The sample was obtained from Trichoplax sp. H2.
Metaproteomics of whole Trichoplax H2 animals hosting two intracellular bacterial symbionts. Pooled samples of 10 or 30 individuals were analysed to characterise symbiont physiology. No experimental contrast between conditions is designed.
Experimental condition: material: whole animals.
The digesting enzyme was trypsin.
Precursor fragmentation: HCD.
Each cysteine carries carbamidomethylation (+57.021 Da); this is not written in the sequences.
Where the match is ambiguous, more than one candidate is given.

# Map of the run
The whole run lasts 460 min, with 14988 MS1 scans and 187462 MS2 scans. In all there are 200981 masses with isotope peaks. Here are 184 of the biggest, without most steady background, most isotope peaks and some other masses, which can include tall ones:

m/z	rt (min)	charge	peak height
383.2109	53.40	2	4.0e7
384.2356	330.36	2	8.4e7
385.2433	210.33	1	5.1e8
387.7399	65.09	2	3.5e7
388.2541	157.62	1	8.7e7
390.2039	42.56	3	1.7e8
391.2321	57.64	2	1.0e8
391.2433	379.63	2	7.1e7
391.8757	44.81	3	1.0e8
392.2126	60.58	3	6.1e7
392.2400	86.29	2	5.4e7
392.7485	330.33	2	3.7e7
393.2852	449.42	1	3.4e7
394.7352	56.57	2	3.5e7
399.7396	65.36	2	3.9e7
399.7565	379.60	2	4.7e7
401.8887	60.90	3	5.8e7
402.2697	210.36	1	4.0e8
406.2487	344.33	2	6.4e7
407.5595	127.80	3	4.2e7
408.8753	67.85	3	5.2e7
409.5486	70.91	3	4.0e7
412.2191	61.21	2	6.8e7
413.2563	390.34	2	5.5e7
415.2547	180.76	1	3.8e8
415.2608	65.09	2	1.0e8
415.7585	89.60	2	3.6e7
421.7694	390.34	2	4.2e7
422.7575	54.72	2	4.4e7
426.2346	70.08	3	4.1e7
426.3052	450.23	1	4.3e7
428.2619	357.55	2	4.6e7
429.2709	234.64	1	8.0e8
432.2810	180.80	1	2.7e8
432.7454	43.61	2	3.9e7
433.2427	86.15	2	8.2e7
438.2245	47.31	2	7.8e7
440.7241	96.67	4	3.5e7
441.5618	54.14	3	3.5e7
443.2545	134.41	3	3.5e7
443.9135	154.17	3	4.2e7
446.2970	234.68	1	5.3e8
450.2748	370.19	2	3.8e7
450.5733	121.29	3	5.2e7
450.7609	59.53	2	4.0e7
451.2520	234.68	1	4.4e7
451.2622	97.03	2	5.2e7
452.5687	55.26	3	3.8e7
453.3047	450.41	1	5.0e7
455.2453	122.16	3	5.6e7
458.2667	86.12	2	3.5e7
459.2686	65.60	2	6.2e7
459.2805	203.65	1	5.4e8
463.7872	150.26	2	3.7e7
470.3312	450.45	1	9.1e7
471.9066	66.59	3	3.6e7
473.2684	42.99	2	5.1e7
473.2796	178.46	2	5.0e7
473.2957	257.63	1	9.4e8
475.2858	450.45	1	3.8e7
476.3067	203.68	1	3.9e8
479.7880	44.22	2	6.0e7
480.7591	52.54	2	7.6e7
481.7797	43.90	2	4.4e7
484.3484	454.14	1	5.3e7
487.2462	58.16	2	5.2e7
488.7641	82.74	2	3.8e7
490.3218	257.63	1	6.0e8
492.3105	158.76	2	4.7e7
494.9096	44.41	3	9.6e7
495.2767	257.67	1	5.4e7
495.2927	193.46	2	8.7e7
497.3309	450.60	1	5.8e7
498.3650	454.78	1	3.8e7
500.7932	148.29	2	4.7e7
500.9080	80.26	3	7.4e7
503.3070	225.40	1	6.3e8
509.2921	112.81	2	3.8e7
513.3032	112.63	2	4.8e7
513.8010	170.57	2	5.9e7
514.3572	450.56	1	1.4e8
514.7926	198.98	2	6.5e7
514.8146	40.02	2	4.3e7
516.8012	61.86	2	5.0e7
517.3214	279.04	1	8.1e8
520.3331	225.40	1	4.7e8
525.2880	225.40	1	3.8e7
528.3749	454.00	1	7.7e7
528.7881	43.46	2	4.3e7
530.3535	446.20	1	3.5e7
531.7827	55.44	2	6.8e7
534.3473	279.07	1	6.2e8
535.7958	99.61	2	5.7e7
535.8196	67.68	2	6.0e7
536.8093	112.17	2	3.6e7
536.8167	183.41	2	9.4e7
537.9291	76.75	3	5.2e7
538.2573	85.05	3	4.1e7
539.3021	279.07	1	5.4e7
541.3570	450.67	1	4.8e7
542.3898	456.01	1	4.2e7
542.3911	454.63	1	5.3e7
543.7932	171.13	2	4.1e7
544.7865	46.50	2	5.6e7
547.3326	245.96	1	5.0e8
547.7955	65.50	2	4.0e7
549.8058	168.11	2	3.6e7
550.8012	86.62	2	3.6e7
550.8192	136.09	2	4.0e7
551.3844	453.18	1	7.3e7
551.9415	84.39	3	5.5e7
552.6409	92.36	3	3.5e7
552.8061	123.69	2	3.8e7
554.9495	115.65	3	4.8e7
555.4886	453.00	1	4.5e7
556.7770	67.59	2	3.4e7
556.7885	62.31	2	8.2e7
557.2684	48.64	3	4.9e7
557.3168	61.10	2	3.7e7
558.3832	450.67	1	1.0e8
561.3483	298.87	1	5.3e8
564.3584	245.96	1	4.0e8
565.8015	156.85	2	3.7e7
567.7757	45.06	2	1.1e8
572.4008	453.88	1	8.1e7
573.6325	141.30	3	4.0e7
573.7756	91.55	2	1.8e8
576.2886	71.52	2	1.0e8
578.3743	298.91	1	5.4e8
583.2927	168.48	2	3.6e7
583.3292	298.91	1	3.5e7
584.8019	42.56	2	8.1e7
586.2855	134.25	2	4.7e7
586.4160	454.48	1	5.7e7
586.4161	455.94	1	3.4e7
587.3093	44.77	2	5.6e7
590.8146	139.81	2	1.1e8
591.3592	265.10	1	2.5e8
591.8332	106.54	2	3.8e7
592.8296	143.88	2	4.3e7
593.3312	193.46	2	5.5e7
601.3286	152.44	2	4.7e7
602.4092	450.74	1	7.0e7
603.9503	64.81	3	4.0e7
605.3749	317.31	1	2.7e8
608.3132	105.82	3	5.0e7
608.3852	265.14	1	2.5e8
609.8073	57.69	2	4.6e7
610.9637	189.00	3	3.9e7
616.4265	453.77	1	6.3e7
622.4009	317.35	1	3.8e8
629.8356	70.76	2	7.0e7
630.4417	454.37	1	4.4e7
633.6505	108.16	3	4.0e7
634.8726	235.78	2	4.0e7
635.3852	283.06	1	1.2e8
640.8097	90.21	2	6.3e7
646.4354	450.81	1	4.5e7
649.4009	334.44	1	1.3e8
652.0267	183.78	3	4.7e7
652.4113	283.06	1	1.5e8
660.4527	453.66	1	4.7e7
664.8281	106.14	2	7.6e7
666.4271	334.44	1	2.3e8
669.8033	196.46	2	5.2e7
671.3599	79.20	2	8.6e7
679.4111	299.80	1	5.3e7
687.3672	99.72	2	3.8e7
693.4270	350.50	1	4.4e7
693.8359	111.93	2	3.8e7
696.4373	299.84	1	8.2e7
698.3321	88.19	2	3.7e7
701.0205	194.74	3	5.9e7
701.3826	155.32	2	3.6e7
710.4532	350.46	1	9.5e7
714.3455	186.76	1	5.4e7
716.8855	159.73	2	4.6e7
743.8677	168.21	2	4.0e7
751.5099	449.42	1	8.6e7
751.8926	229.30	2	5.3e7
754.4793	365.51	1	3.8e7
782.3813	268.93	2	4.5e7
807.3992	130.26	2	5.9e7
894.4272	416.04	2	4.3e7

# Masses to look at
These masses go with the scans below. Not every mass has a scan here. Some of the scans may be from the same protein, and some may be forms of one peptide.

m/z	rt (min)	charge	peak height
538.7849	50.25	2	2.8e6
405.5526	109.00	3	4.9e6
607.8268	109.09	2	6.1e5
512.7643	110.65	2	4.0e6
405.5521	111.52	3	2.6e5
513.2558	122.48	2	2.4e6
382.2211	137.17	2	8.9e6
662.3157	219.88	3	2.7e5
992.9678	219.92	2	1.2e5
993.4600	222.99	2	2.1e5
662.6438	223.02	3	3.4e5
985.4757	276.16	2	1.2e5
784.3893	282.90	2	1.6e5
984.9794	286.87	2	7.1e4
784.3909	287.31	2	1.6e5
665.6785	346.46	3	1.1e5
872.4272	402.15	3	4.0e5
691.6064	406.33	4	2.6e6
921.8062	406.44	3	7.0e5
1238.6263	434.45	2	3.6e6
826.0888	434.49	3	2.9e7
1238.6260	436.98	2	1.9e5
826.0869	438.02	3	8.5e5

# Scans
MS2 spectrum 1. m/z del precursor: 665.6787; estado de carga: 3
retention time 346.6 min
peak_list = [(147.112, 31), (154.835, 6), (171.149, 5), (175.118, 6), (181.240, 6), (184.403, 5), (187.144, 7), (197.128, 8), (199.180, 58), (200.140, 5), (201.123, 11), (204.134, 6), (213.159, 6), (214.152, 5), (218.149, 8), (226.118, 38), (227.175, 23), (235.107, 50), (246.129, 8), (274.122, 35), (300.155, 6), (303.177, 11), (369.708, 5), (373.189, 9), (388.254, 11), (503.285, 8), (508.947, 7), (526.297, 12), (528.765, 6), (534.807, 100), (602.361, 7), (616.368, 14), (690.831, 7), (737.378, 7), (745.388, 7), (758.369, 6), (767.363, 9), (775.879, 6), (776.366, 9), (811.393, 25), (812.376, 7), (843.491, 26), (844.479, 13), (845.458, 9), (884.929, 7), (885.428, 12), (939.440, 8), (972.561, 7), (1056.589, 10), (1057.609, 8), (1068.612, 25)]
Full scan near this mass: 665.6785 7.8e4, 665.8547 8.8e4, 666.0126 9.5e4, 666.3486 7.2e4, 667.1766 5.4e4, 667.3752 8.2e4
Identified fragments: 147.11 y1, 199.18 a2, 204.13 y2, 227.18 b2, 300.16 int(IEG), 602.36 y5, 767.36 y14-17(2+), 775.88 y14(2+), 811.39 y15(2+), 884.93 y16(2+), 885.43 y16(2+) 13C
Best hit: LIFAQGGVDFTDERIEGK
Assignment confidence: strong, 85%
From: glutathione transferase (TRIADDRAFT_30702, B3S7H9, Trichoplax adhaerens)

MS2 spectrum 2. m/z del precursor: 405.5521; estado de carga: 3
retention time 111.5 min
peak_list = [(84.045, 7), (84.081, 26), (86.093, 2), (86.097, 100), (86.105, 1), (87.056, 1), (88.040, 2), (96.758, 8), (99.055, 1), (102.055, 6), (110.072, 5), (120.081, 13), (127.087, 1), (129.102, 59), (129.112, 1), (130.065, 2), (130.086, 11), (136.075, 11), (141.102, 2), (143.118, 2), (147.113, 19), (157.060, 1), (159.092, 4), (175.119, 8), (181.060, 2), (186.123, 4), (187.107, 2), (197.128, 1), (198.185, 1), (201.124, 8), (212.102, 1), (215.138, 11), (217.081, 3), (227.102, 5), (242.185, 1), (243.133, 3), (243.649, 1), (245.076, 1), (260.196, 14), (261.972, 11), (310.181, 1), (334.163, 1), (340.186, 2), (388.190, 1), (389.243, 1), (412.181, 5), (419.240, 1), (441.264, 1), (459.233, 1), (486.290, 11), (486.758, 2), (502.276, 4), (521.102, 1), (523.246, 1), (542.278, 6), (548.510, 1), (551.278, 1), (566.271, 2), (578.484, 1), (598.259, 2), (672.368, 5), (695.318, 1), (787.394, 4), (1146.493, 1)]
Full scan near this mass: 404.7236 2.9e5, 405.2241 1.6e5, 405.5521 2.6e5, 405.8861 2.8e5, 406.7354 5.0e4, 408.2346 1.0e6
Identified fragments: 84.05 Imm-E-18, 84.08 Imm-K-17, 86.10 Imm-L/I, 88.04 Imm-D, 102.06 Imm-E, 129.10 y1-18, 130.09 y1-17, 147.11 y1, 159.09 Imm-W, 186.12 int(GK), 215.14 a2, 227.10 int(PE), 242.19 y2-18, 243.13 b2, 243.65 y4(2+), 260.20 y2, 340.19 int(PEL), 389.24 y3, 486.29 y4, 486.76 y8(2+), 542.28 y9-18(2+), 551.28 y9(2+), 672.37 y5, 787.39 y6
Best hit: IEGKDWPELK
Assignment confidence: very strong, 99%
From: glutathione transferase (TRIADDRAFT_30702, B3S7H9, Trichoplax adhaerens)

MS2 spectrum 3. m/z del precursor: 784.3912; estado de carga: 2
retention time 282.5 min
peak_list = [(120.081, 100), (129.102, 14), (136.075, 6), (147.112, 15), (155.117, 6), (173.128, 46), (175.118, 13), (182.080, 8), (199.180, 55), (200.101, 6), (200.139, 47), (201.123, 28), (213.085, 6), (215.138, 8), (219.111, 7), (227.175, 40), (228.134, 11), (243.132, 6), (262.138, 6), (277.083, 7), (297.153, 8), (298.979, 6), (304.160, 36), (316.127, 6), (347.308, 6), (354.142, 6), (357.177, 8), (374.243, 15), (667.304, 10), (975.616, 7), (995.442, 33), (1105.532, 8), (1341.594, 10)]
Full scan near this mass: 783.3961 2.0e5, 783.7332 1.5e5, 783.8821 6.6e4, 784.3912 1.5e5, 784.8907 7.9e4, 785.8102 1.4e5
Identified fragments: 120.08 Imm-F, 175.12 y1, 199.18 a2, 200.10 int(AQ), 219.11 int(FA), 227.18 b2, 304.16 y2, 374.24 b3, 667.30 y5, 995.44 y9, 1341.59 y12
Best hit: LIFAQGGVDFTDER
Assignment confidence: strong, 90%
From: glutathione transferase (TRIADDRAFT_30702, B3S7H9, Trichoplax adhaerens)

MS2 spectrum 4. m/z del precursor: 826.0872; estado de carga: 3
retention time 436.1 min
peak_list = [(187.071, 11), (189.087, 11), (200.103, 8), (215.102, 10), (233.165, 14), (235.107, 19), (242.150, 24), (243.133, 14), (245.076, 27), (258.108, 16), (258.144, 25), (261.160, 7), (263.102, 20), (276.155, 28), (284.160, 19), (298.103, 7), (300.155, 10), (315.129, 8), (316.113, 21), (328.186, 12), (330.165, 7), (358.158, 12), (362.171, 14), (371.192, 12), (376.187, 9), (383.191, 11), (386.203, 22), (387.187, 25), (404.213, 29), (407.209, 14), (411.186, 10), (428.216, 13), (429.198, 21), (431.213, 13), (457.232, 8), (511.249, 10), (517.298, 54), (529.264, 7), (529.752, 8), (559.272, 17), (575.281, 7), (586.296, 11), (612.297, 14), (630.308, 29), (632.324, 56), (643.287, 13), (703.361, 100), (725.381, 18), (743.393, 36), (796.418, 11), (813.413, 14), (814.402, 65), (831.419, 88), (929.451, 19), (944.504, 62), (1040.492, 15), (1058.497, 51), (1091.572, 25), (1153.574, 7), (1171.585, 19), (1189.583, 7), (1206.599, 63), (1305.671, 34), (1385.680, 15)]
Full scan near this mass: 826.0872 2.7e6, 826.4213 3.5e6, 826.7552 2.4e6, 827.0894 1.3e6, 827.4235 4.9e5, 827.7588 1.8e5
Identified fragments: 187.07 int(AD), 189.09 b2, 200.10 int(QA), 215.10 int(VD), 233.17 int(FL-28), 235.11 int(DF-28), 242.15 int(LQ), 243.13 int(LE), 245.08 int(DE), 258.11 int(EQ), 258.14 y2-18, 261.16 int(FL), 263.10 int(DF), 276.16 y2, 284.16 b3-18, 298.10 int(ADE-18), 300.16 int(LAD), 315.13 int(QAD), 316.11 int(ADE), 328.19 int(IVD), 330.17 int(SLE), 358.16 int(DEI), 362.17 int(VDF), 371.19 int(LEQ), 376.19 int(DFL), 386.20 y3-18, 387.19 y3-17, 404.21 y3, 407.21 y7-18(2+), 428.22 int(LQAD), 429.20 int(LADE), 431.21 b4, 457.23 int(DEIV), 517.30 y4, 559.27 b5, 612.30 b6-18, 630.31 b6, 632.32 y5, 703.36 y6, 725.38 b7-18, 743.39 b7, 796.42 b8-18, 813.41 y7-18, 831.42 y7, 929.45 b9, 944.50 y8, 1040.49 b10-18, 1058.50 b10, 1091.57 y9, 1153.57 b11-18, 1171.59 b11, 1206.60 y10, 1305.67 y11, 1385.68 b13
Best hit: TSLEQALADEIVDFLQADLQEK
Assignment confidence: very strong, 99%
From: glutathione transferase (TRIADDRAFT_30702, B3S7H9, Trichoplax adhaerens)

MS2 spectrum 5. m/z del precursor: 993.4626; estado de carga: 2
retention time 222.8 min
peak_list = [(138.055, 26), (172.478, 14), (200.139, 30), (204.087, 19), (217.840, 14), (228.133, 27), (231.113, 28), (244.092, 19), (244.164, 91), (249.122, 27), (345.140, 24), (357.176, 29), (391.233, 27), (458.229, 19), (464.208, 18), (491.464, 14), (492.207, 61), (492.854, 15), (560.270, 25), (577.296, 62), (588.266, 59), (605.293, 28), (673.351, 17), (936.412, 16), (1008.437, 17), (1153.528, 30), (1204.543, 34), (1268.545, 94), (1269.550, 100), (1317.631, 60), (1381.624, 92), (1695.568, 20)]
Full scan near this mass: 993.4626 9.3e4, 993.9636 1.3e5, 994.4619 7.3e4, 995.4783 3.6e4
Identified fragments: 200.14 int(NI-28), 228.13 int(NI), 231.11 b2-18, 244.09 int(EN), 244.16 y2, 249.12 b2, 345.14 int(TEN), 357.18 int(ENI), 391.23 y3, 492.21 b4, 577.30 a5, 588.27 b5-17, 605.29 b5, 1153.53 y10, 1204.54 y11-64, 1268.55 y11, 1269.55 y11 13C, 1317.63 y12-64, 1381.62 y12
Best hit: FTENILN(+0.98)GEEM(+15.99)ATQFPK
Assignment confidence: strong, 85%
From: glutathione transferase (TRIADDRAFT_30702, B3S7H9, Trichoplax adhaerens)

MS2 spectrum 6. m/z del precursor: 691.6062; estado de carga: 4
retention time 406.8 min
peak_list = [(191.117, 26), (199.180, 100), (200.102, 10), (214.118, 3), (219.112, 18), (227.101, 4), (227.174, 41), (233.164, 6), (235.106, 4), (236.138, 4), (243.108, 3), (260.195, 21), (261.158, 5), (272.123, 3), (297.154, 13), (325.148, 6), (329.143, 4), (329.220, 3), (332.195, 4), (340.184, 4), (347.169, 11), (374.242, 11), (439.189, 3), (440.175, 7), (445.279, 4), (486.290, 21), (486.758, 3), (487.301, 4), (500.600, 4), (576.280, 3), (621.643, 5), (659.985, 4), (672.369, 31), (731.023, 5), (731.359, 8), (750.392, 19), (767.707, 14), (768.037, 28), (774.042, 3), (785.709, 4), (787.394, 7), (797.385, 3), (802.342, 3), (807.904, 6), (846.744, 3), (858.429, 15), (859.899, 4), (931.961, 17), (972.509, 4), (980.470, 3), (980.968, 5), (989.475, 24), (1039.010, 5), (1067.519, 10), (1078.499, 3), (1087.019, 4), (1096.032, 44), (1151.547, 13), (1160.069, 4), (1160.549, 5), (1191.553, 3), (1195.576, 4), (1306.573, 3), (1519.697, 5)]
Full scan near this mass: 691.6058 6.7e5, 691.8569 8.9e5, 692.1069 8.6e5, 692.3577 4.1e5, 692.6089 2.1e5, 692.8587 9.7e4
Against scan 1, this peptide measures about 768.38 Da heavier. The peaks in common include scan 1's b2. Moved by the same mass, divided by the ion's charge: scan 1's y2 to 972.51 (y8 here), y14(2+) to 1160.07 (y20(2+) here), y15(2+) to 1195.58 (y21(2+) here).
Identified fragments: 191.12 int(FA-28), 199.18 a2, 200.10 int(AQ), 214.12 int(GGV), 219.11 int(FA), 227.10 int(PE), 227.17 b2, 233.16 int(IF-28), 243.11 int(QGG), 260.20 y2, 261.16 int(IF), 272.12 int(GVD), 329.14 int(GGVD), 332.20 int(IFA), 340.18 int(PEL), 347.17 int(FAQ), 374.24 b3, 445.28 b4, 486.29 y4, 486.76 y8(2+), 500.60 y12(3+), 621.64 y15(3+), 659.99 y16(3+), 672.37 y5, 731.02 y19(3+), 731.36 y19(3+) 13C, 750.39 y12(2+), 787.39 y6, 797.39 y21(3+), 807.90 y13(2+), 858.43 y14(2+), 931.96 y15(2+), 972.51 y8, 980.47 y16-18(2+), 980.97 y16-17(2+), 989.48 y16(2+), 1039.01 y17(2+), 1067.52 y18(2+), 1087.02 y19-18(2+), 1096.03 y19(2+), 1151.55 y20-17(2+), 1160.07 y20(2+), 1195.58 y21(2+)
Best hit: LIFAQGGVDFTDERIEGKDWPELK
Assignment confidence: very strong, 99%
From: glutathione transferase (TRIADDRAFT_30702, B3S7H9, Trichoplax adhaerens)

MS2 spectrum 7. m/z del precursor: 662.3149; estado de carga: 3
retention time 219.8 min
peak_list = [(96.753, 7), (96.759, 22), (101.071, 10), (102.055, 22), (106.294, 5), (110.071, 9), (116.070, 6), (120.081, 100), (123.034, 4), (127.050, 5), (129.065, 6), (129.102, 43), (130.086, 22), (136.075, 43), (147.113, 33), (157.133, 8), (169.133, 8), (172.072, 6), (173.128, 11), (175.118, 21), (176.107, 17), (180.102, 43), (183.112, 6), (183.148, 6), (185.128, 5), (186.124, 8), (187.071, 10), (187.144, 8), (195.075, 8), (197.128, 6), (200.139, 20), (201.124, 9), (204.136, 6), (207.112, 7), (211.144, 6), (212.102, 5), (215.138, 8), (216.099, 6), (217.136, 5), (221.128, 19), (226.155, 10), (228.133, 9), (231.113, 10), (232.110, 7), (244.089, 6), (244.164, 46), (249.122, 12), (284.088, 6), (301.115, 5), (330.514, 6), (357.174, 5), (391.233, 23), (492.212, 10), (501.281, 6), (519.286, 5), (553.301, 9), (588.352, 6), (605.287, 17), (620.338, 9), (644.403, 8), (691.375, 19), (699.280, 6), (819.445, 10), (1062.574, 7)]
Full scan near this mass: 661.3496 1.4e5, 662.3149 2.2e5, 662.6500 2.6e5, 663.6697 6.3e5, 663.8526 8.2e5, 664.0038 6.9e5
Against scan 5, the neutral mass is about 0.99 Da lighter. Recurring here: that scan's b2, b4, b5, y2 and y3.
Identified fragments: 101.07 Imm-Q, 102.06 Imm-E, 120.08 Imm-F, 129.10 y1-18, 130.09 y1-17, 147.11 y1, 221.13 a2, 226.16 y2-18, 231.11 b2-18, 244.16 y2, 249.12 b2, 301.12 int(NGE), 357.17 int(ENI), 391.23 y3, 492.21 b4, 501.28 y4-18, 519.29 y4, 605.29 b5, 620.34 y5, 691.38 y6
Best hit: FTENILNGEEM(+15.99)ATQFPK
Assignment confidence: very strong, 99%
From: glutathione transferase (TRIADDRAFT_30702, B3S7H9, Trichoplax adhaerens)

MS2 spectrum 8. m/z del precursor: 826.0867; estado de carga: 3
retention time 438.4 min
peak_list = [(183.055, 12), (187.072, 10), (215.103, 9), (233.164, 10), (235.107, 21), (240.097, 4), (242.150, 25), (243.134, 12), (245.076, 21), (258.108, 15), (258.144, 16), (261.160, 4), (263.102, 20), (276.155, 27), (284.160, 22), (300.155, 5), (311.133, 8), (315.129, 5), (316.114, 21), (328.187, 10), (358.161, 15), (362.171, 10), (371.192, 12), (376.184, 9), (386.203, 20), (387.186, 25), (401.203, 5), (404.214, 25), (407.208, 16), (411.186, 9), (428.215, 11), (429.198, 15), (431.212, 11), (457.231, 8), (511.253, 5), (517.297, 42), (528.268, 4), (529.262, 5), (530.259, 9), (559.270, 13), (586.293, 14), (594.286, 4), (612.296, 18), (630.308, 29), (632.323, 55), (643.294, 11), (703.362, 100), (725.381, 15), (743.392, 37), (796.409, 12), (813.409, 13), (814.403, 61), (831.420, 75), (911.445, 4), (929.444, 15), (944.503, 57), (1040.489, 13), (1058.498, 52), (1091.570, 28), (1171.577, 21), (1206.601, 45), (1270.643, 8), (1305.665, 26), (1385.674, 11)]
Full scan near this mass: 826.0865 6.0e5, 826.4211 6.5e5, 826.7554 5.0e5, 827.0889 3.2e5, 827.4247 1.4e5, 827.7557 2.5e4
The same precursor as scan 4, but 2 min later. Recurring here: scan 4's y4, y5, y6, y7, y8, y9, y10 and y11.
Identified fragments: 187.07 int(AD), 215.10 int(VD), 233.16 int(FL-28), 235.11 int(DF-28), 240.10 int(EQ-18), 242.15 int(LQ), 243.13 int(LE), 245.08 int(DE), 258.11 int(EQ), 258.14 y2-18, 261.16 int(FL), 263.10 int(DF), 276.16 y2, 284.16 b3-18, 300.16 int(LAD), 315.13 int(QAD), 316.11 int(ADE), 328.19 int(IVD), 358.16 int(DEI), 362.17 int(VDF), 371.19 int(LEQ), 376.18 int(DFL), 386.20 y3-18, 387.19 y3-17, 404.21 y3, 407.21 y7-18(2+), 428.22 int(LQAD), 429.20 int(LADE), 431.21 b4, 457.23 int(DEIV), 517.30 y4, 559.27 b5, 612.30 b6-18, 630.31 b6, 632.32 y5, 703.36 y6, 725.38 b7-18, 743.39 b7, 813.41 y7-18, 831.42 y7, 911.45 b9-18, 944.50 y8, 1040.49 b10-18, 1058.50 b10, 1091.57 y9, 1171.58 b11, 1206.60 y10, 1270.64 b12, 1305.67 y11, 1385.67 b13
Best hit: TSLEQALADEIVDFLQADLQEK
Assignment confidence: very strong, 99%
From: glutathione transferase (TRIADDRAFT_30702, B3S7H9, Trichoplax adhaerens)

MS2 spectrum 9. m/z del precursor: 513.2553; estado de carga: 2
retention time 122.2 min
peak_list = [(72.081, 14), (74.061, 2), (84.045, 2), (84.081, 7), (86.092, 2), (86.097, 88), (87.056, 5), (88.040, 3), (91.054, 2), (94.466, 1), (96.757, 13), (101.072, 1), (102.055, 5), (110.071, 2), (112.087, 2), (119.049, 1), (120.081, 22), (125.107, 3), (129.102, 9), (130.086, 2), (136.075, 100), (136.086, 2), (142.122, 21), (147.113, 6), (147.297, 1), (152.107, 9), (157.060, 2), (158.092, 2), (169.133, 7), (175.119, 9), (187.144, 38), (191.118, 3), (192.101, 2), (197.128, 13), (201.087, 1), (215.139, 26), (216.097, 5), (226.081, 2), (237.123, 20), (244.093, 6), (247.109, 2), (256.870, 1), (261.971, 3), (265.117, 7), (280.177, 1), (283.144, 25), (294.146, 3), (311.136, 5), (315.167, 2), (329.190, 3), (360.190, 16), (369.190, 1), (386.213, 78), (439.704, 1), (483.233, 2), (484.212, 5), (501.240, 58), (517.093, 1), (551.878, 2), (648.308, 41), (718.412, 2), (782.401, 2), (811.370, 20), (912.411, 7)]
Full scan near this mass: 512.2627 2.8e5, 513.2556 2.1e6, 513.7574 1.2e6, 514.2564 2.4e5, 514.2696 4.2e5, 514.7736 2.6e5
Identified fragments: 74.06 Imm-T, 86.10 Imm-L/I, 112.09 Imm-R-17, 120.08 Imm-F, 136.08 Imm-Y, 158.09 y1-17, 175.12 y1, 187.14 a2, 197.13 b2-18, 215.14 b2, 237.12 int(TY-28), 247.11 int(TY-18), 265.12 int(TY), 283.14 int(YF-28), 311.14 int(YF), 329.19 y3, 360.19 b3-18, 369.19 y4-17, 386.21 y4, 484.21 y5-17, 501.24 y5, 648.31 y6, 811.37 y7, 912.41 y8
Best hit: LTYFN(+0.98)GPGR
Assignment confidence: very strong, 99%
From: glutathione transferase (TRIADDRAFT_30702, B3S7H9, Trichoplax adhaerens)

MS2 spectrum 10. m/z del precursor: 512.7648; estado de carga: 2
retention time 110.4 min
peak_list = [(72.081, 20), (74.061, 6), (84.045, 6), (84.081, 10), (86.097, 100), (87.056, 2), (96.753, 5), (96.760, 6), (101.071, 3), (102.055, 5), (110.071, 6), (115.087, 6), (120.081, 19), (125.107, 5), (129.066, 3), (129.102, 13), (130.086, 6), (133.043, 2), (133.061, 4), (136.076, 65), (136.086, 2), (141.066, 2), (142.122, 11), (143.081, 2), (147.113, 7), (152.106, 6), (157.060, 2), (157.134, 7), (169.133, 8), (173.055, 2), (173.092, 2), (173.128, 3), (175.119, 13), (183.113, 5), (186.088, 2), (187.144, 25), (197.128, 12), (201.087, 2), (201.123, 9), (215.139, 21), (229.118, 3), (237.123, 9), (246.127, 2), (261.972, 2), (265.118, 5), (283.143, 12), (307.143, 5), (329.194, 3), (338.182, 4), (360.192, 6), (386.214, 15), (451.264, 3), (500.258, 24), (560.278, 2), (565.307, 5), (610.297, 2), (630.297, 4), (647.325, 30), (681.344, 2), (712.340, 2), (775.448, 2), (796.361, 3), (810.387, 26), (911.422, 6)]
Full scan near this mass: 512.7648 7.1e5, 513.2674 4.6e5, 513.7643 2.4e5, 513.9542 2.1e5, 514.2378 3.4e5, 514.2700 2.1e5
Against scan 9, this peptide measures about 0.98 Da lighter. The peaks in common include that scan's b2, y1, y3 and y4. Shifted by that mass: scan 9's y5 to 500.26, y6 to 647.33, y7 to 810.39.
Identified fragments: 74.06 Imm-T, 86.10 Imm-L/I, 87.06 Imm-N, 120.08 Imm-F, 136.08 Imm-Y, 175.12 y1, 187.14 a2, 197.13 b2-18, 215.14 b2, 237.12 int(TY-28), 265.12 int(TY), 329.19 y3, 360.19 b3-18, 386.21 y4, 500.26 y5, 630.30 y6-17, 647.33 y6, 810.39 y7
Best hit: LTYFNGPGR
Assignment confidence: very strong, 99%
From: glutathione transferase (TRIADDRAFT_30702, B3S7H9, Trichoplax adhaerens)

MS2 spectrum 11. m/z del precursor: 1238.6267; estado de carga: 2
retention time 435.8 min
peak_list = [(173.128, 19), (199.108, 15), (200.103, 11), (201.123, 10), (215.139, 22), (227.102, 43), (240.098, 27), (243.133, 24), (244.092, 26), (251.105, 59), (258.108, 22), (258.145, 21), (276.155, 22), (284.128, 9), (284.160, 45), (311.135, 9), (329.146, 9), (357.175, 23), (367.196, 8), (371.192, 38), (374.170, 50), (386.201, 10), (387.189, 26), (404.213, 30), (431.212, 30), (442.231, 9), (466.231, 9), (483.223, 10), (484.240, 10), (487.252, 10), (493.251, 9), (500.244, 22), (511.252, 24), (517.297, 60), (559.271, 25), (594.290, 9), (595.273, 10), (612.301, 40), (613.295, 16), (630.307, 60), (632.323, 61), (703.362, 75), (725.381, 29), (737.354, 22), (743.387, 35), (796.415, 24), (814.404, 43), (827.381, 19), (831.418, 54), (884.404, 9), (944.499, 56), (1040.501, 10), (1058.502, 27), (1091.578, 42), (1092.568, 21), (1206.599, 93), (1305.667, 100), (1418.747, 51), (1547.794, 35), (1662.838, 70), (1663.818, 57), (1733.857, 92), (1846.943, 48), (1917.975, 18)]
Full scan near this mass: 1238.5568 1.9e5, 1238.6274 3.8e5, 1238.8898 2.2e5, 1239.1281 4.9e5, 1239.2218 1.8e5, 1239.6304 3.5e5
The same neutral mass as scan 8, at another charge, but 3 min earlier. Recurring here: scan 8's y4, y5, y6, y7, y8, y9, y10 and y11.
Identified fragments: 173.13 int(SL-28), 200.10 int(QA), 201.12 int(SL), 215.14 int(LE-28), 240.10 int(EQ-18), 243.13 int(LE), 258.11 int(EQ), 258.15 y2-18, 276.16 y2, 284.16 b3-18, 311.14 int(EQA-18), 329.15 int(EQA), 357.18 int(DLQ), 371.19 int(LEQ), 386.20 y3-18, 387.19 y3-17, 404.21 y3, 431.21 b4, 442.23 int(LEQA), 517.30 y4, 559.27 b5, 612.30 b6-18, 630.31 b6, 632.32 y5, 703.36 y6, 725.38 b7-18, 743.39 b7, 796.42 b8-18, 831.42 y7, 944.50 y8, 1058.50 b10, 1091.58 y9, 1206.60 y10, 1305.67 y11, 1418.75 y12, 1547.79 y13, 1733.86 y15, 1846.94 y16, 1917.98 y17
Best hit: TSLEQALADEIVDFLQADLQEK
Assignment confidence: very strong, 99%
From: glutathione transferase (TRIADDRAFT_30702, B3S7H9, Trichoplax adhaerens)

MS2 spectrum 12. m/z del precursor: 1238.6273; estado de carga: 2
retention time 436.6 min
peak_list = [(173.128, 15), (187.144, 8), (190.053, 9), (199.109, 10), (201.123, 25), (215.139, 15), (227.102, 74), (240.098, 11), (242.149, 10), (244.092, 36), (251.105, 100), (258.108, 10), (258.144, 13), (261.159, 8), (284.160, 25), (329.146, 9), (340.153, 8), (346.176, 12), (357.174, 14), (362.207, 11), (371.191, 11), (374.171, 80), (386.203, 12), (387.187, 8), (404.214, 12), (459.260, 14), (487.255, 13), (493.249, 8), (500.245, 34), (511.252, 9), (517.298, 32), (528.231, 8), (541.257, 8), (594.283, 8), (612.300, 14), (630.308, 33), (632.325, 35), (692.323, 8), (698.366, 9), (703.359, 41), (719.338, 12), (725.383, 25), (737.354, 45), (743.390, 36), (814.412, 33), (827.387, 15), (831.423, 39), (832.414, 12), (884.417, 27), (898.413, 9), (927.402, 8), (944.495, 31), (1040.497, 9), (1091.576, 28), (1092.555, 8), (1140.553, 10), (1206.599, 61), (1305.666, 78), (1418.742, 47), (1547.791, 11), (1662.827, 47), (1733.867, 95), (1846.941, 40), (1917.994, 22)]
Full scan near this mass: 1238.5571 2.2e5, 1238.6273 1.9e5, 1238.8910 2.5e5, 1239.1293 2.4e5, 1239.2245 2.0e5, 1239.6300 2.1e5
Same neutral mass as scan 4, at another charge. The peaks in common include scan 4's y4, y5, y6, y7, y8, y9, y10 and y11.
Identified fragments: 173.13 int(SL-28), 201.12 int(SL), 240.10 int(EQ-18), 242.15 int(LQ), 258.11 int(EQ), 258.14 y2-18, 261.16 int(FL), 284.16 b3-18, 329.15 int(EQA), 357.17 int(DLQ), 371.19 int(LEQ), 386.20 y3-18, 387.19 y3-17, 404.21 y3, 517.30 y4, 541.26 b5-18, 612.30 b6-18, 630.31 b6, 632.33 y5, 703.36 y6, 725.38 b7-18, 743.39 b7, 831.42 y7, 944.50 y8, 1040.50 b10-18, 1091.58 y9, 1206.60 y10, 1305.67 y11, 1418.74 y12, 1547.79 y13, 1662.83 y14, 1733.87 y15, 1846.94 y16, 1917.99 y17
Best hit: TSLEQALADEIVDFLQADLQEK
Assignment confidence: very strong, 99%
From: glutathione transferase (TRIADDRAFT_30702, B3S7H9, Trichoplax adhaerens)

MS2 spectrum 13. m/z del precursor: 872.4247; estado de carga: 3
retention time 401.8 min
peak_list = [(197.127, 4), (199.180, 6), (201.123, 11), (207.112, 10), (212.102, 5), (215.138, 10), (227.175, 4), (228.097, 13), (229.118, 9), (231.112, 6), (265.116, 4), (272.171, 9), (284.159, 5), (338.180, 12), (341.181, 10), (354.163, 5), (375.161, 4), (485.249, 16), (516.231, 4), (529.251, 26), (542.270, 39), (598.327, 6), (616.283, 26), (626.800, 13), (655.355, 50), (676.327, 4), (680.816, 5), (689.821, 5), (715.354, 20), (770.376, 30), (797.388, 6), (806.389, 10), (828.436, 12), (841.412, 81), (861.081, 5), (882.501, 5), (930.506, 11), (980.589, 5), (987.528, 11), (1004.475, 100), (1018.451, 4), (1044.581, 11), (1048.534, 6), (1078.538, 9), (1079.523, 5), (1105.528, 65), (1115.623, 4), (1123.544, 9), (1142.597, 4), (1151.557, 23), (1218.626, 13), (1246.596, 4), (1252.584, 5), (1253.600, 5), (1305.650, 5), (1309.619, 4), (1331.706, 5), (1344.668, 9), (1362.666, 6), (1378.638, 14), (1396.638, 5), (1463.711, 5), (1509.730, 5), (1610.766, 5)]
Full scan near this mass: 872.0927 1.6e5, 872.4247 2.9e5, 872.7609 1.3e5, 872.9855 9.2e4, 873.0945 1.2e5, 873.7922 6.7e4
Identified fragments: 197.13 int(LT-18), 201.12 int(SL), 215.14 int(LT), 229.12 int(DI), 265.12 int(TY), 338.18 y2, 485.25 y3, 542.27 y4, 598.33 b5, 626.80 b11(2+), 655.36 b6, 689.82 b13-18(2+), 770.38 y6, 797.39 b15-17(2+), 841.41 b8, 1004.48 b9, 1105.53 y9, 1123.54 a10, 1151.56 b10, 1218.63 y10, 1252.58 b11, 1305.65 y11, 1309.62 b12, 1344.67 y12-18, 1362.67 y12, 1378.64 b13-18, 1396.64 b13, 1463.71 y13, 1509.73 b14, 1610.77 b15
Best hit: RLEQAGGEYFTGSLTYADIGFYR selected as M+1
Assignment confidence: very strong, 99%
From: glutathione transferase (TRIADDRAFT_30702, B3S7H9, Trichoplax adhaerens)

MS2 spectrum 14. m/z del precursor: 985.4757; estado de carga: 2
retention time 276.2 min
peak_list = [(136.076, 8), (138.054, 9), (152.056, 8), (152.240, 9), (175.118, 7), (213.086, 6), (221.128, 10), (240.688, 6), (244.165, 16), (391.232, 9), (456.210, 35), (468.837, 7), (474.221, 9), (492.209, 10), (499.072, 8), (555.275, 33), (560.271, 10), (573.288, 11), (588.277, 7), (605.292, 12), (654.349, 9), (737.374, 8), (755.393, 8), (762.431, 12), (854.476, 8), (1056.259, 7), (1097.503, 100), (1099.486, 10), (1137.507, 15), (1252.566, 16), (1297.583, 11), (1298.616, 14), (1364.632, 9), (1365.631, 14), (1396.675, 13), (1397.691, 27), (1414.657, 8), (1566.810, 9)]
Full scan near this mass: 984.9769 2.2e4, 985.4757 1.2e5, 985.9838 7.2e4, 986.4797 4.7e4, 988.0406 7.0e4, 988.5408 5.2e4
Relative to scan 5, this peptide measures about 15.97 Da lighter. Recurring here: scan 5's b4, b5, y2 and y3. Moved by the same mass: that scan's y12 to 1365.63.
Identified fragments: 221.13 a2, 244.17 y2, 391.23 y3, 492.21 b4, 605.29 b5, 1365.63 y12
Best hit: FTENILN(+0.98)GEEMATQFPK
Assignment confidence: moderate, 70%
Alternatives: FTENILNGEEMATQFPK selected as M+1 - very weak, 20%
Deamidation and a 13C precursor both add about 1 Da.
From: glutathione transferase (TRIADDRAFT_30702, B3S7H9, Trichoplax adhaerens)

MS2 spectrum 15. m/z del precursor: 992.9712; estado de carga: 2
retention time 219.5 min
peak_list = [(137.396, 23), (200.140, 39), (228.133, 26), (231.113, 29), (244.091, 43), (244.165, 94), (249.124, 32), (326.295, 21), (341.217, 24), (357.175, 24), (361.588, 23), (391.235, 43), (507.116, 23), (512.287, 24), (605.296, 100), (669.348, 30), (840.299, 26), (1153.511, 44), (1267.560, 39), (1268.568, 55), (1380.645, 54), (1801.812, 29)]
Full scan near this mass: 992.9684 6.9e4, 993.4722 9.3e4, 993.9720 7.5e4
Same neutral mass as scan 7, at another charge and at about the same time. Shared peaks include that scan's b2, b5, y2 and y3.
Identified fragments: 200.14 int(NI-28), 228.13 int(NI), 231.11 b2-18, 244.09 int(EN), 244.17 y2, 249.12 b2, 341.22 int(NIL), 357.18 int(ENI), 391.24 y3, 605.30 b5, 1153.51 y10, 1267.56 y11, 1268.57 y11 13C, 1380.65 y12
Best hit: FTENILNGEEM(+15.99)ATQFPK
Assignment confidence: strong, 90%
From: glutathione transferase (TRIADDRAFT_30702, B3S7H9, Trichoplax adhaerens)

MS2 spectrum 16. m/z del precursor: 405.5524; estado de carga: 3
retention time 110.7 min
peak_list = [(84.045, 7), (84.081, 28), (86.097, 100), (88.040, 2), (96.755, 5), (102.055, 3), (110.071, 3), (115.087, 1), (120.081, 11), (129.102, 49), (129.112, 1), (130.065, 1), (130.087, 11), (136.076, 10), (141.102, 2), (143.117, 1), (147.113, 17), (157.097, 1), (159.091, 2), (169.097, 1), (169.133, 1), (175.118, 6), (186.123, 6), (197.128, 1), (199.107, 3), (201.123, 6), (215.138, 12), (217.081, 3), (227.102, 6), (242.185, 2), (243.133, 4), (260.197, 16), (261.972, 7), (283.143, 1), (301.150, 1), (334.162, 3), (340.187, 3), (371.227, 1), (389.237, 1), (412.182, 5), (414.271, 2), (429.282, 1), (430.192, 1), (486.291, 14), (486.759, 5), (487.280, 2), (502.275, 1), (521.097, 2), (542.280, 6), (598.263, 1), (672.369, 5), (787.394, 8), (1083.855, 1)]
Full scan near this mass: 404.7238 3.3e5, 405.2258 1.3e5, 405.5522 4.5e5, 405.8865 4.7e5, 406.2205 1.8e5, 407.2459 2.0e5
Same precursor as scan 2. Recurring here: that scan's b2, y1, y2, y3, y4, y5, y6 and y8(2+).
Identified fragments: 84.05 Imm-E-18, 84.08 Imm-K-17, 86.10 Imm-L/I, 88.04 Imm-D, 102.06 Imm-E, 129.10 y1-18, 130.09 y1-17, 147.11 y1, 159.09 Imm-W, 186.12 int(GK), 199.11 int(PE-28), 215.14 a2, 227.10 int(PE), 242.19 y2-18, 243.13 b2, 260.20 y2, 301.15 int(GKD), 340.19 int(PEL), 371.23 y3-18, 389.24 y3, 430.19 int(EGKD), 486.29 y4, 486.76 y8(2+), 542.28 y9-18(2+), 672.37 y5, 787.39 y6
Best hit: IEGKDWPELK
Assignment confidence: very strong, 99%
From: glutathione transferase (TRIADDRAFT_30702, B3S7H9, Trichoplax adhaerens)

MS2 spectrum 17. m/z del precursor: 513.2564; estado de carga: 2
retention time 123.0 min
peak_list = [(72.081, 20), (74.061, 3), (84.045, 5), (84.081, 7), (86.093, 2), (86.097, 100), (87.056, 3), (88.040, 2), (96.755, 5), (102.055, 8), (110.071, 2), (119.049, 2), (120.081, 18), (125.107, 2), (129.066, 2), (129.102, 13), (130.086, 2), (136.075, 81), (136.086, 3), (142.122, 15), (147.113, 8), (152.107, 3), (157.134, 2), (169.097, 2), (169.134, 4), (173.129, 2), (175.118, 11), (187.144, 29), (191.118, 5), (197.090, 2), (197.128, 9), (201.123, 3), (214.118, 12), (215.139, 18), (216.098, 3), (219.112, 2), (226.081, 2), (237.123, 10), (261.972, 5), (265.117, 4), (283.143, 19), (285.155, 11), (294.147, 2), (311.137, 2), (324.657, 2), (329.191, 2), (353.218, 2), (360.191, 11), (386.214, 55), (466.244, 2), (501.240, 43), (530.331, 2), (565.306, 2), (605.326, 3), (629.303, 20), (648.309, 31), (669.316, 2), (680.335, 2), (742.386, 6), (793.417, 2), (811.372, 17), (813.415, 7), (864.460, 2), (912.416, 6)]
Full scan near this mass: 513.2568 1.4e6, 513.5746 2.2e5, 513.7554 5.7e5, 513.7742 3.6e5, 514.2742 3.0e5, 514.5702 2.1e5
Same precursor as scan 9. Shared peaks include that scan's b2, y1, y3, y4, y5, y6, y7 and y8.
Identified fragments: 74.06 Imm-T, 86.10 Imm-L/I, 120.08 Imm-F, 136.08 Imm-Y, 175.12 y1, 187.14 a2, 197.13 b2-18, 215.14 b2, 237.12 int(TY-28), 265.12 int(TY), 283.14 int(YF-28), 311.14 int(YF), 324.66 y6(2+), 329.19 y3, 360.19 b3-18, 386.21 y4, 501.24 y5, 648.31 y6, 811.37 y7, 912.42 y8
Best hit: LTYFN(+0.98)GPGR
Assignment confidence: very strong, 99%
From: glutathione transferase (TRIADDRAFT_30702, B3S7H9, Trichoplax adhaerens)

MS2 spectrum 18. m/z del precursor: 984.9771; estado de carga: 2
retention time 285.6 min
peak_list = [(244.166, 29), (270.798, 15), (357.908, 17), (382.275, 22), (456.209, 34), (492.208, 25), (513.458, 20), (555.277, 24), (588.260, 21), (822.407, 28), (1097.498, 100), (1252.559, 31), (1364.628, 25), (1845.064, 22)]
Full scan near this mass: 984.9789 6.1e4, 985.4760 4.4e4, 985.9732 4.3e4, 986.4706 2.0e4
Compared with scan 5, the neutral mass is about 16.97 Da lighter. The peaks in common include that scan's b4 and y2. Moved by the same mass: that scan's y12 to 1364.63.
Identified fragments: 244.17 y2, 492.21 b4, 588.26 b5-17, 822.41 y7, 1364.63 y12
Best hit: FTENILNGEEMATQFPK
Assignment confidence: strong, 90%
From: glutathione transferase (TRIADDRAFT_30702, B3S7H9, Trichoplax adhaerens)

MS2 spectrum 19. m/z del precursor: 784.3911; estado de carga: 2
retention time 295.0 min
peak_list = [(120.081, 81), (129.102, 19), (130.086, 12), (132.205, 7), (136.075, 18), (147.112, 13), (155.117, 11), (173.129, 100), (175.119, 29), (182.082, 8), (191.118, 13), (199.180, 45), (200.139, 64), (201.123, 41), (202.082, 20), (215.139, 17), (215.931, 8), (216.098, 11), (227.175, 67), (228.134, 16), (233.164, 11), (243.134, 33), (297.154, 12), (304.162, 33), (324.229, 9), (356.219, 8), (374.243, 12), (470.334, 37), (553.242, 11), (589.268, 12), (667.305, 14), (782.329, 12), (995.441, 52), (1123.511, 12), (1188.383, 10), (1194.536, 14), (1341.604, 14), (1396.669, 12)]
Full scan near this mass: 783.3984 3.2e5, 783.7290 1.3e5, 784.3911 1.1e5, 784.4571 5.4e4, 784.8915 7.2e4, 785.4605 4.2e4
Same precursor as scan 3, but 13 min later. Shared peaks include scan 3's b2, b3, y1, y2, y5, y9 and y12.
Identified fragments: 120.08 Imm-F, 175.12 y1, 199.18 a2, 227.18 b2, 304.16 y2, 374.24 b3, 667.31 y5, 782.33 y6, 995.44 y9, 1194.54 y11, 1341.60 y12
Best hit: LIFAQGGVDFTDER
Assignment confidence: very strong, 99%
From: glutathione transferase (TRIADDRAFT_30702, B3S7H9, Trichoplax adhaerens)

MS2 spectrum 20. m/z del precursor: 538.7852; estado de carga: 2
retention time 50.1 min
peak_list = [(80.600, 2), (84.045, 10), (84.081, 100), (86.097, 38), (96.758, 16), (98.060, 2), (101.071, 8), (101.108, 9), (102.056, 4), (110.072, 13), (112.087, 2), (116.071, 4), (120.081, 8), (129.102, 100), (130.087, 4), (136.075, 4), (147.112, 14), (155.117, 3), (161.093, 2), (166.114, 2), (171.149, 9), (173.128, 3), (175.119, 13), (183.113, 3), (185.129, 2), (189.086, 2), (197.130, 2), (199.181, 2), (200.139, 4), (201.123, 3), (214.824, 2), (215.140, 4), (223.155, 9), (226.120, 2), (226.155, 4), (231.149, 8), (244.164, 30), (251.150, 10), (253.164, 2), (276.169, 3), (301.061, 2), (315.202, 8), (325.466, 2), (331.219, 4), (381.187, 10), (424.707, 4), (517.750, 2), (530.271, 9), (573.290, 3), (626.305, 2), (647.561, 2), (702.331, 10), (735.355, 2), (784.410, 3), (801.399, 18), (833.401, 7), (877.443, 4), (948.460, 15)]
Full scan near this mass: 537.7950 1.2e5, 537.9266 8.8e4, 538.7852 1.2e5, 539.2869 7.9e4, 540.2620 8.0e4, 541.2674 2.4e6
Identified fragments: 84.05 Imm-E-18, 84.08 Imm-K-17, 101.11 a1, 102.06 Imm-E, 120.08 Imm-F, 129.10 y1-18, 130.09 y1-17, 147.11 y1, 226.16 y2-18, 244.16 y2, 276.17 b2, 315.20 y3, 530.27 precursor-17(2+), 573.29 y5, 702.33 y6, 801.40 y7, 833.40 b7, 948.46 y8
Best hit: KFVEEEAPK
Assignment confidence: very strong, 99%
From: glutathione transferase (TRIADDRAFT_30702, B3S7H9, Trichoplax adhaerens)

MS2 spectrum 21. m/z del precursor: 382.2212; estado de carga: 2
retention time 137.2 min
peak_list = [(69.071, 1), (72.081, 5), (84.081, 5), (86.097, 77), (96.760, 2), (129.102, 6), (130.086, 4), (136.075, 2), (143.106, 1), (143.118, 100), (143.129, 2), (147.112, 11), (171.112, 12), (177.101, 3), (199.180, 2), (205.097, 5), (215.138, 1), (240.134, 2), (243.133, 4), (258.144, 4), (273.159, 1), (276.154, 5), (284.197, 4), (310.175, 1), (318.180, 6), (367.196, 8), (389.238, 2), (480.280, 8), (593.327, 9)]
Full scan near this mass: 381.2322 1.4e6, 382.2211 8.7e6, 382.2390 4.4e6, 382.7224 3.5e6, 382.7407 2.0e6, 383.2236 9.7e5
Identified fragments: 84.08 Imm-K-17, 86.10 Imm-L/I, 129.10 y1-18, 130.09 y1-17, 143.12 a2, 147.11 y1, 171.11 b2, 177.10 int(GF-28), 205.10 int(GF), 215.14 int(LE-28), 243.13 int(LE), 258.14 y2-18, 276.15 y2, 318.18 int(LGF), 389.24 y3, 593.33 y5
Best hit: GLGFLEK
Assignment confidence: weak, 60%
From: glutathione transferase (TRIADDRAFT_30702, B3S7H9, Trichoplax adhaerens), if the peptide is right

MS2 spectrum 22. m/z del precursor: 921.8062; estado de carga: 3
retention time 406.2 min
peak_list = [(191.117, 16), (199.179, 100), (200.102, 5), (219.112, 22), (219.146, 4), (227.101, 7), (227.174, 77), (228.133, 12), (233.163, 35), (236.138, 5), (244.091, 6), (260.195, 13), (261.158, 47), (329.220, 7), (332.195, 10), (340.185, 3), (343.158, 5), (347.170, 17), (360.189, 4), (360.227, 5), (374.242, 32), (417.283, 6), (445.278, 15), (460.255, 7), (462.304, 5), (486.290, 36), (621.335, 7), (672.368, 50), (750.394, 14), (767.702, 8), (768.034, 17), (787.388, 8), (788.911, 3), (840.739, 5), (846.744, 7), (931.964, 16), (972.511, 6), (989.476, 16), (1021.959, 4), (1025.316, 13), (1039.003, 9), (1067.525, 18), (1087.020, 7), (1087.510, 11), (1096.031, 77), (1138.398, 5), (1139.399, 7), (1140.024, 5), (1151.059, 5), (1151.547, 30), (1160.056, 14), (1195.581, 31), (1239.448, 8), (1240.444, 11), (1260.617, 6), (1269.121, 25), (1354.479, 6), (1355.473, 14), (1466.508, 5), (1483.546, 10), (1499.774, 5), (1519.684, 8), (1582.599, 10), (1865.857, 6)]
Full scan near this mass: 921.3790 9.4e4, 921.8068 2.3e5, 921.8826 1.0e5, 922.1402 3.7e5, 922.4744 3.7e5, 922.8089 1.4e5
Same neutral mass as scan 6, in a different charge state. Recurring here: that scan's y12(2+), y15(2+), y16(2+), y17(2+), y18(2+), y19(2+), y20(2+) and y21(2+).
Identified fragments: 191.12 int(FA-28), 199.18 a2, 200.10 int(AQ), 219.11 int(FA), 227.10 int(PE), 227.17 b2, 233.16 int(IF-28), 260.20 y2, 261.16 int(IF), 332.20 int(IFA), 340.19 int(PEL), 347.17 int(FAQ), 374.24 b3, 417.28 a4, 445.28 b4, 460.26 int(IFAQ), 486.29 y4, 672.37 y5, 750.39 y12(2+), 787.39 y6, 931.96 y15(2+), 972.51 y8, 989.48 y16(2+), 1039.00 y17(2+), 1067.53 y18(2+), 1087.02 y19-18(2+), 1087.51 y19-17(2+), 1096.03 y19(2+), 1151.06 y20-18(2+), 1151.55 y20-17(2+), 1160.06 y20(2+), 1195.58 y21(2+), 1269.12 y22(2+), 1499.77 y12
Best hit: LIFAQGGVDFTDERIEGKDWPELK
Assignment confidence: very strong, 99%
From: glutathione transferase (TRIADDRAFT_30702, B3S7H9, Trichoplax adhaerens)

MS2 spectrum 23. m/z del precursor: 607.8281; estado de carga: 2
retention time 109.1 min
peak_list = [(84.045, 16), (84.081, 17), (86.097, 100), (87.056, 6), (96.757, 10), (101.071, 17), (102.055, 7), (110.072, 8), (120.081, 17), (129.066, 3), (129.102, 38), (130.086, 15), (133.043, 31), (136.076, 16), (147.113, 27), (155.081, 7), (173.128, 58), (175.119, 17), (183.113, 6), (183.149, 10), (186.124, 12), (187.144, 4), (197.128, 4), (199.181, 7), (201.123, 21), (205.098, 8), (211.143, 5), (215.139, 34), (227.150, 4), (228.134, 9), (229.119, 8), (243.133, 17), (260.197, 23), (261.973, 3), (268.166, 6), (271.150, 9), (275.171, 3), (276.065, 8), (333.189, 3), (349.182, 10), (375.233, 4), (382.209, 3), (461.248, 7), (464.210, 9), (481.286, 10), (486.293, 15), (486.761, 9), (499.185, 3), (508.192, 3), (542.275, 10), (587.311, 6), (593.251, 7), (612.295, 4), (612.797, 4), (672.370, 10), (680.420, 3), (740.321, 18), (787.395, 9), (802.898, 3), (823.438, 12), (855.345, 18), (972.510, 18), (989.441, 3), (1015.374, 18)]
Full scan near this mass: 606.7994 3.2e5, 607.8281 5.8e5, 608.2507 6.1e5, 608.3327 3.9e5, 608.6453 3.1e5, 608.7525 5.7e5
Same neutral mass as scan 16, at another charge, but 2 min earlier. Recurring here: scan 16's b2, y1, y2, y4, y5, y6 and y8(2+).
Identified fragments: 84.05 Imm-E-18, 84.08 Imm-K-17, 86.10 Imm-L/I, 102.06 Imm-E, 129.10 y1-18, 130.09 y1-17, 147.11 y1, 215.14 a2, 243.13 b2, 260.20 y2, 486.29 y4, 486.76 y8(2+), 542.28 y9-18(2+), 672.37 y5, 787.40 y6, 972.51 y8
Best hit: IEGKDWPELK
Assignment confidence: strong, 90%
From: glutathione transferase (TRIADDRAFT_30702, B3S7H9, Trichoplax adhaerens)
Likely co-fragmented peptide: SLCDFEDSSR (2+), giving 175.12 y1, 201.12 b2, 349.18 y3, 464.21 y4, 593.25 y5, 740.32 y6, 855.35 y7, 1015.37 y8

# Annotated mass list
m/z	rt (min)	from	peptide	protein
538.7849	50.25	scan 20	KFVEEEAPK	glutathione transferase (B3S7H9)
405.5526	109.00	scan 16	IEGKDWPELK	glutathione transferase (B3S7H9)
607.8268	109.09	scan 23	IEGKDWPELK	glutathione transferase (B3S7H9)
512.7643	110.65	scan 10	LTYFNGPGR	glutathione transferase (B3S7H9)
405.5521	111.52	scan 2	IEGKDWPELK	glutathione transferase (B3S7H9)
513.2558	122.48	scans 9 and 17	LTYFN(+0.98)GPGR	glutathione transferase (B3S7H9)
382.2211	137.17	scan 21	GLGFLEK (uncertain)	glutathione transferase (B3S7H9), if the peptide is right
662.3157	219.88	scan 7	FTENILNGEEM(+15.99)ATQFPK	glutathione transferase (B3S7H9)
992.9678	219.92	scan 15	FTENILNGEEM(+15.99)ATQFPK	glutathione transferase (B3S7H9)
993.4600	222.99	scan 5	FTENILN(+0.98)GEEM(+15.99)ATQFPK	glutathione transferase (B3S7H9)
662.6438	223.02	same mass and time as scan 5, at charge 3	FTENILN(+0.98)GEEM(+15.99)ATQFPK	glutathione transferase (B3S7H9)
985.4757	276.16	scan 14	FTENILN(+0.98)GEEMATQFPK (uncertain)	glutathione transferase (B3S7H9)
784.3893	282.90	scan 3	LIFAQGGVDFTDER	glutathione transferase (B3S7H9)
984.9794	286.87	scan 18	FTENILNGEEMATQFPK	glutathione transferase (B3S7H9)
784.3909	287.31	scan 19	LIFAQGGVDFTDER	glutathione transferase (B3S7H9)
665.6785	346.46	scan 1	LIFAQGGVDFTDERIEGK	glutathione transferase (B3S7H9)
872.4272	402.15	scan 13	RLEQAGGEYFTGSLTYADIGFYR selected as M+1	glutathione transferase (B3S7H9)
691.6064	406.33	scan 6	LIFAQGGVDFTDERIEGKDWPELK	glutathione transferase (B3S7H9)
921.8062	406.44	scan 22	LIFAQGGVDFTDERIEGKDWPELK	glutathione transferase (B3S7H9)
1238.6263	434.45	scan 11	TSLEQALADEIVDFLQADLQEK	glutathione transferase (B3S7H9)
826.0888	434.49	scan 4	TSLEQALADEIVDFLQADLQEK	glutathione transferase (B3S7H9)
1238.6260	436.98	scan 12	TSLEQALADEIVDFLQADLQEK	glutathione transferase (B3S7H9)
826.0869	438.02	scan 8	TSLEQALADEIVDFLQADLQEK	glutathione transferase (B3S7H9)

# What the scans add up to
- Scans 1, 2, 3, 4, 5, 6, 7, 8, 9, 10, 11, 12, 13, 14, 15, 16, 17, 18, 19, 20, 22 and 23: 9 peptides of glutathione transferase (TRIADDRAFT_30702, B3S7H9, Trichoplax adhaerens). These scans cover residues 6-14, 20-43, 50-71, 91-99, 107-129 and 133-149 of its 172 residues. Scan 21 may belong here too.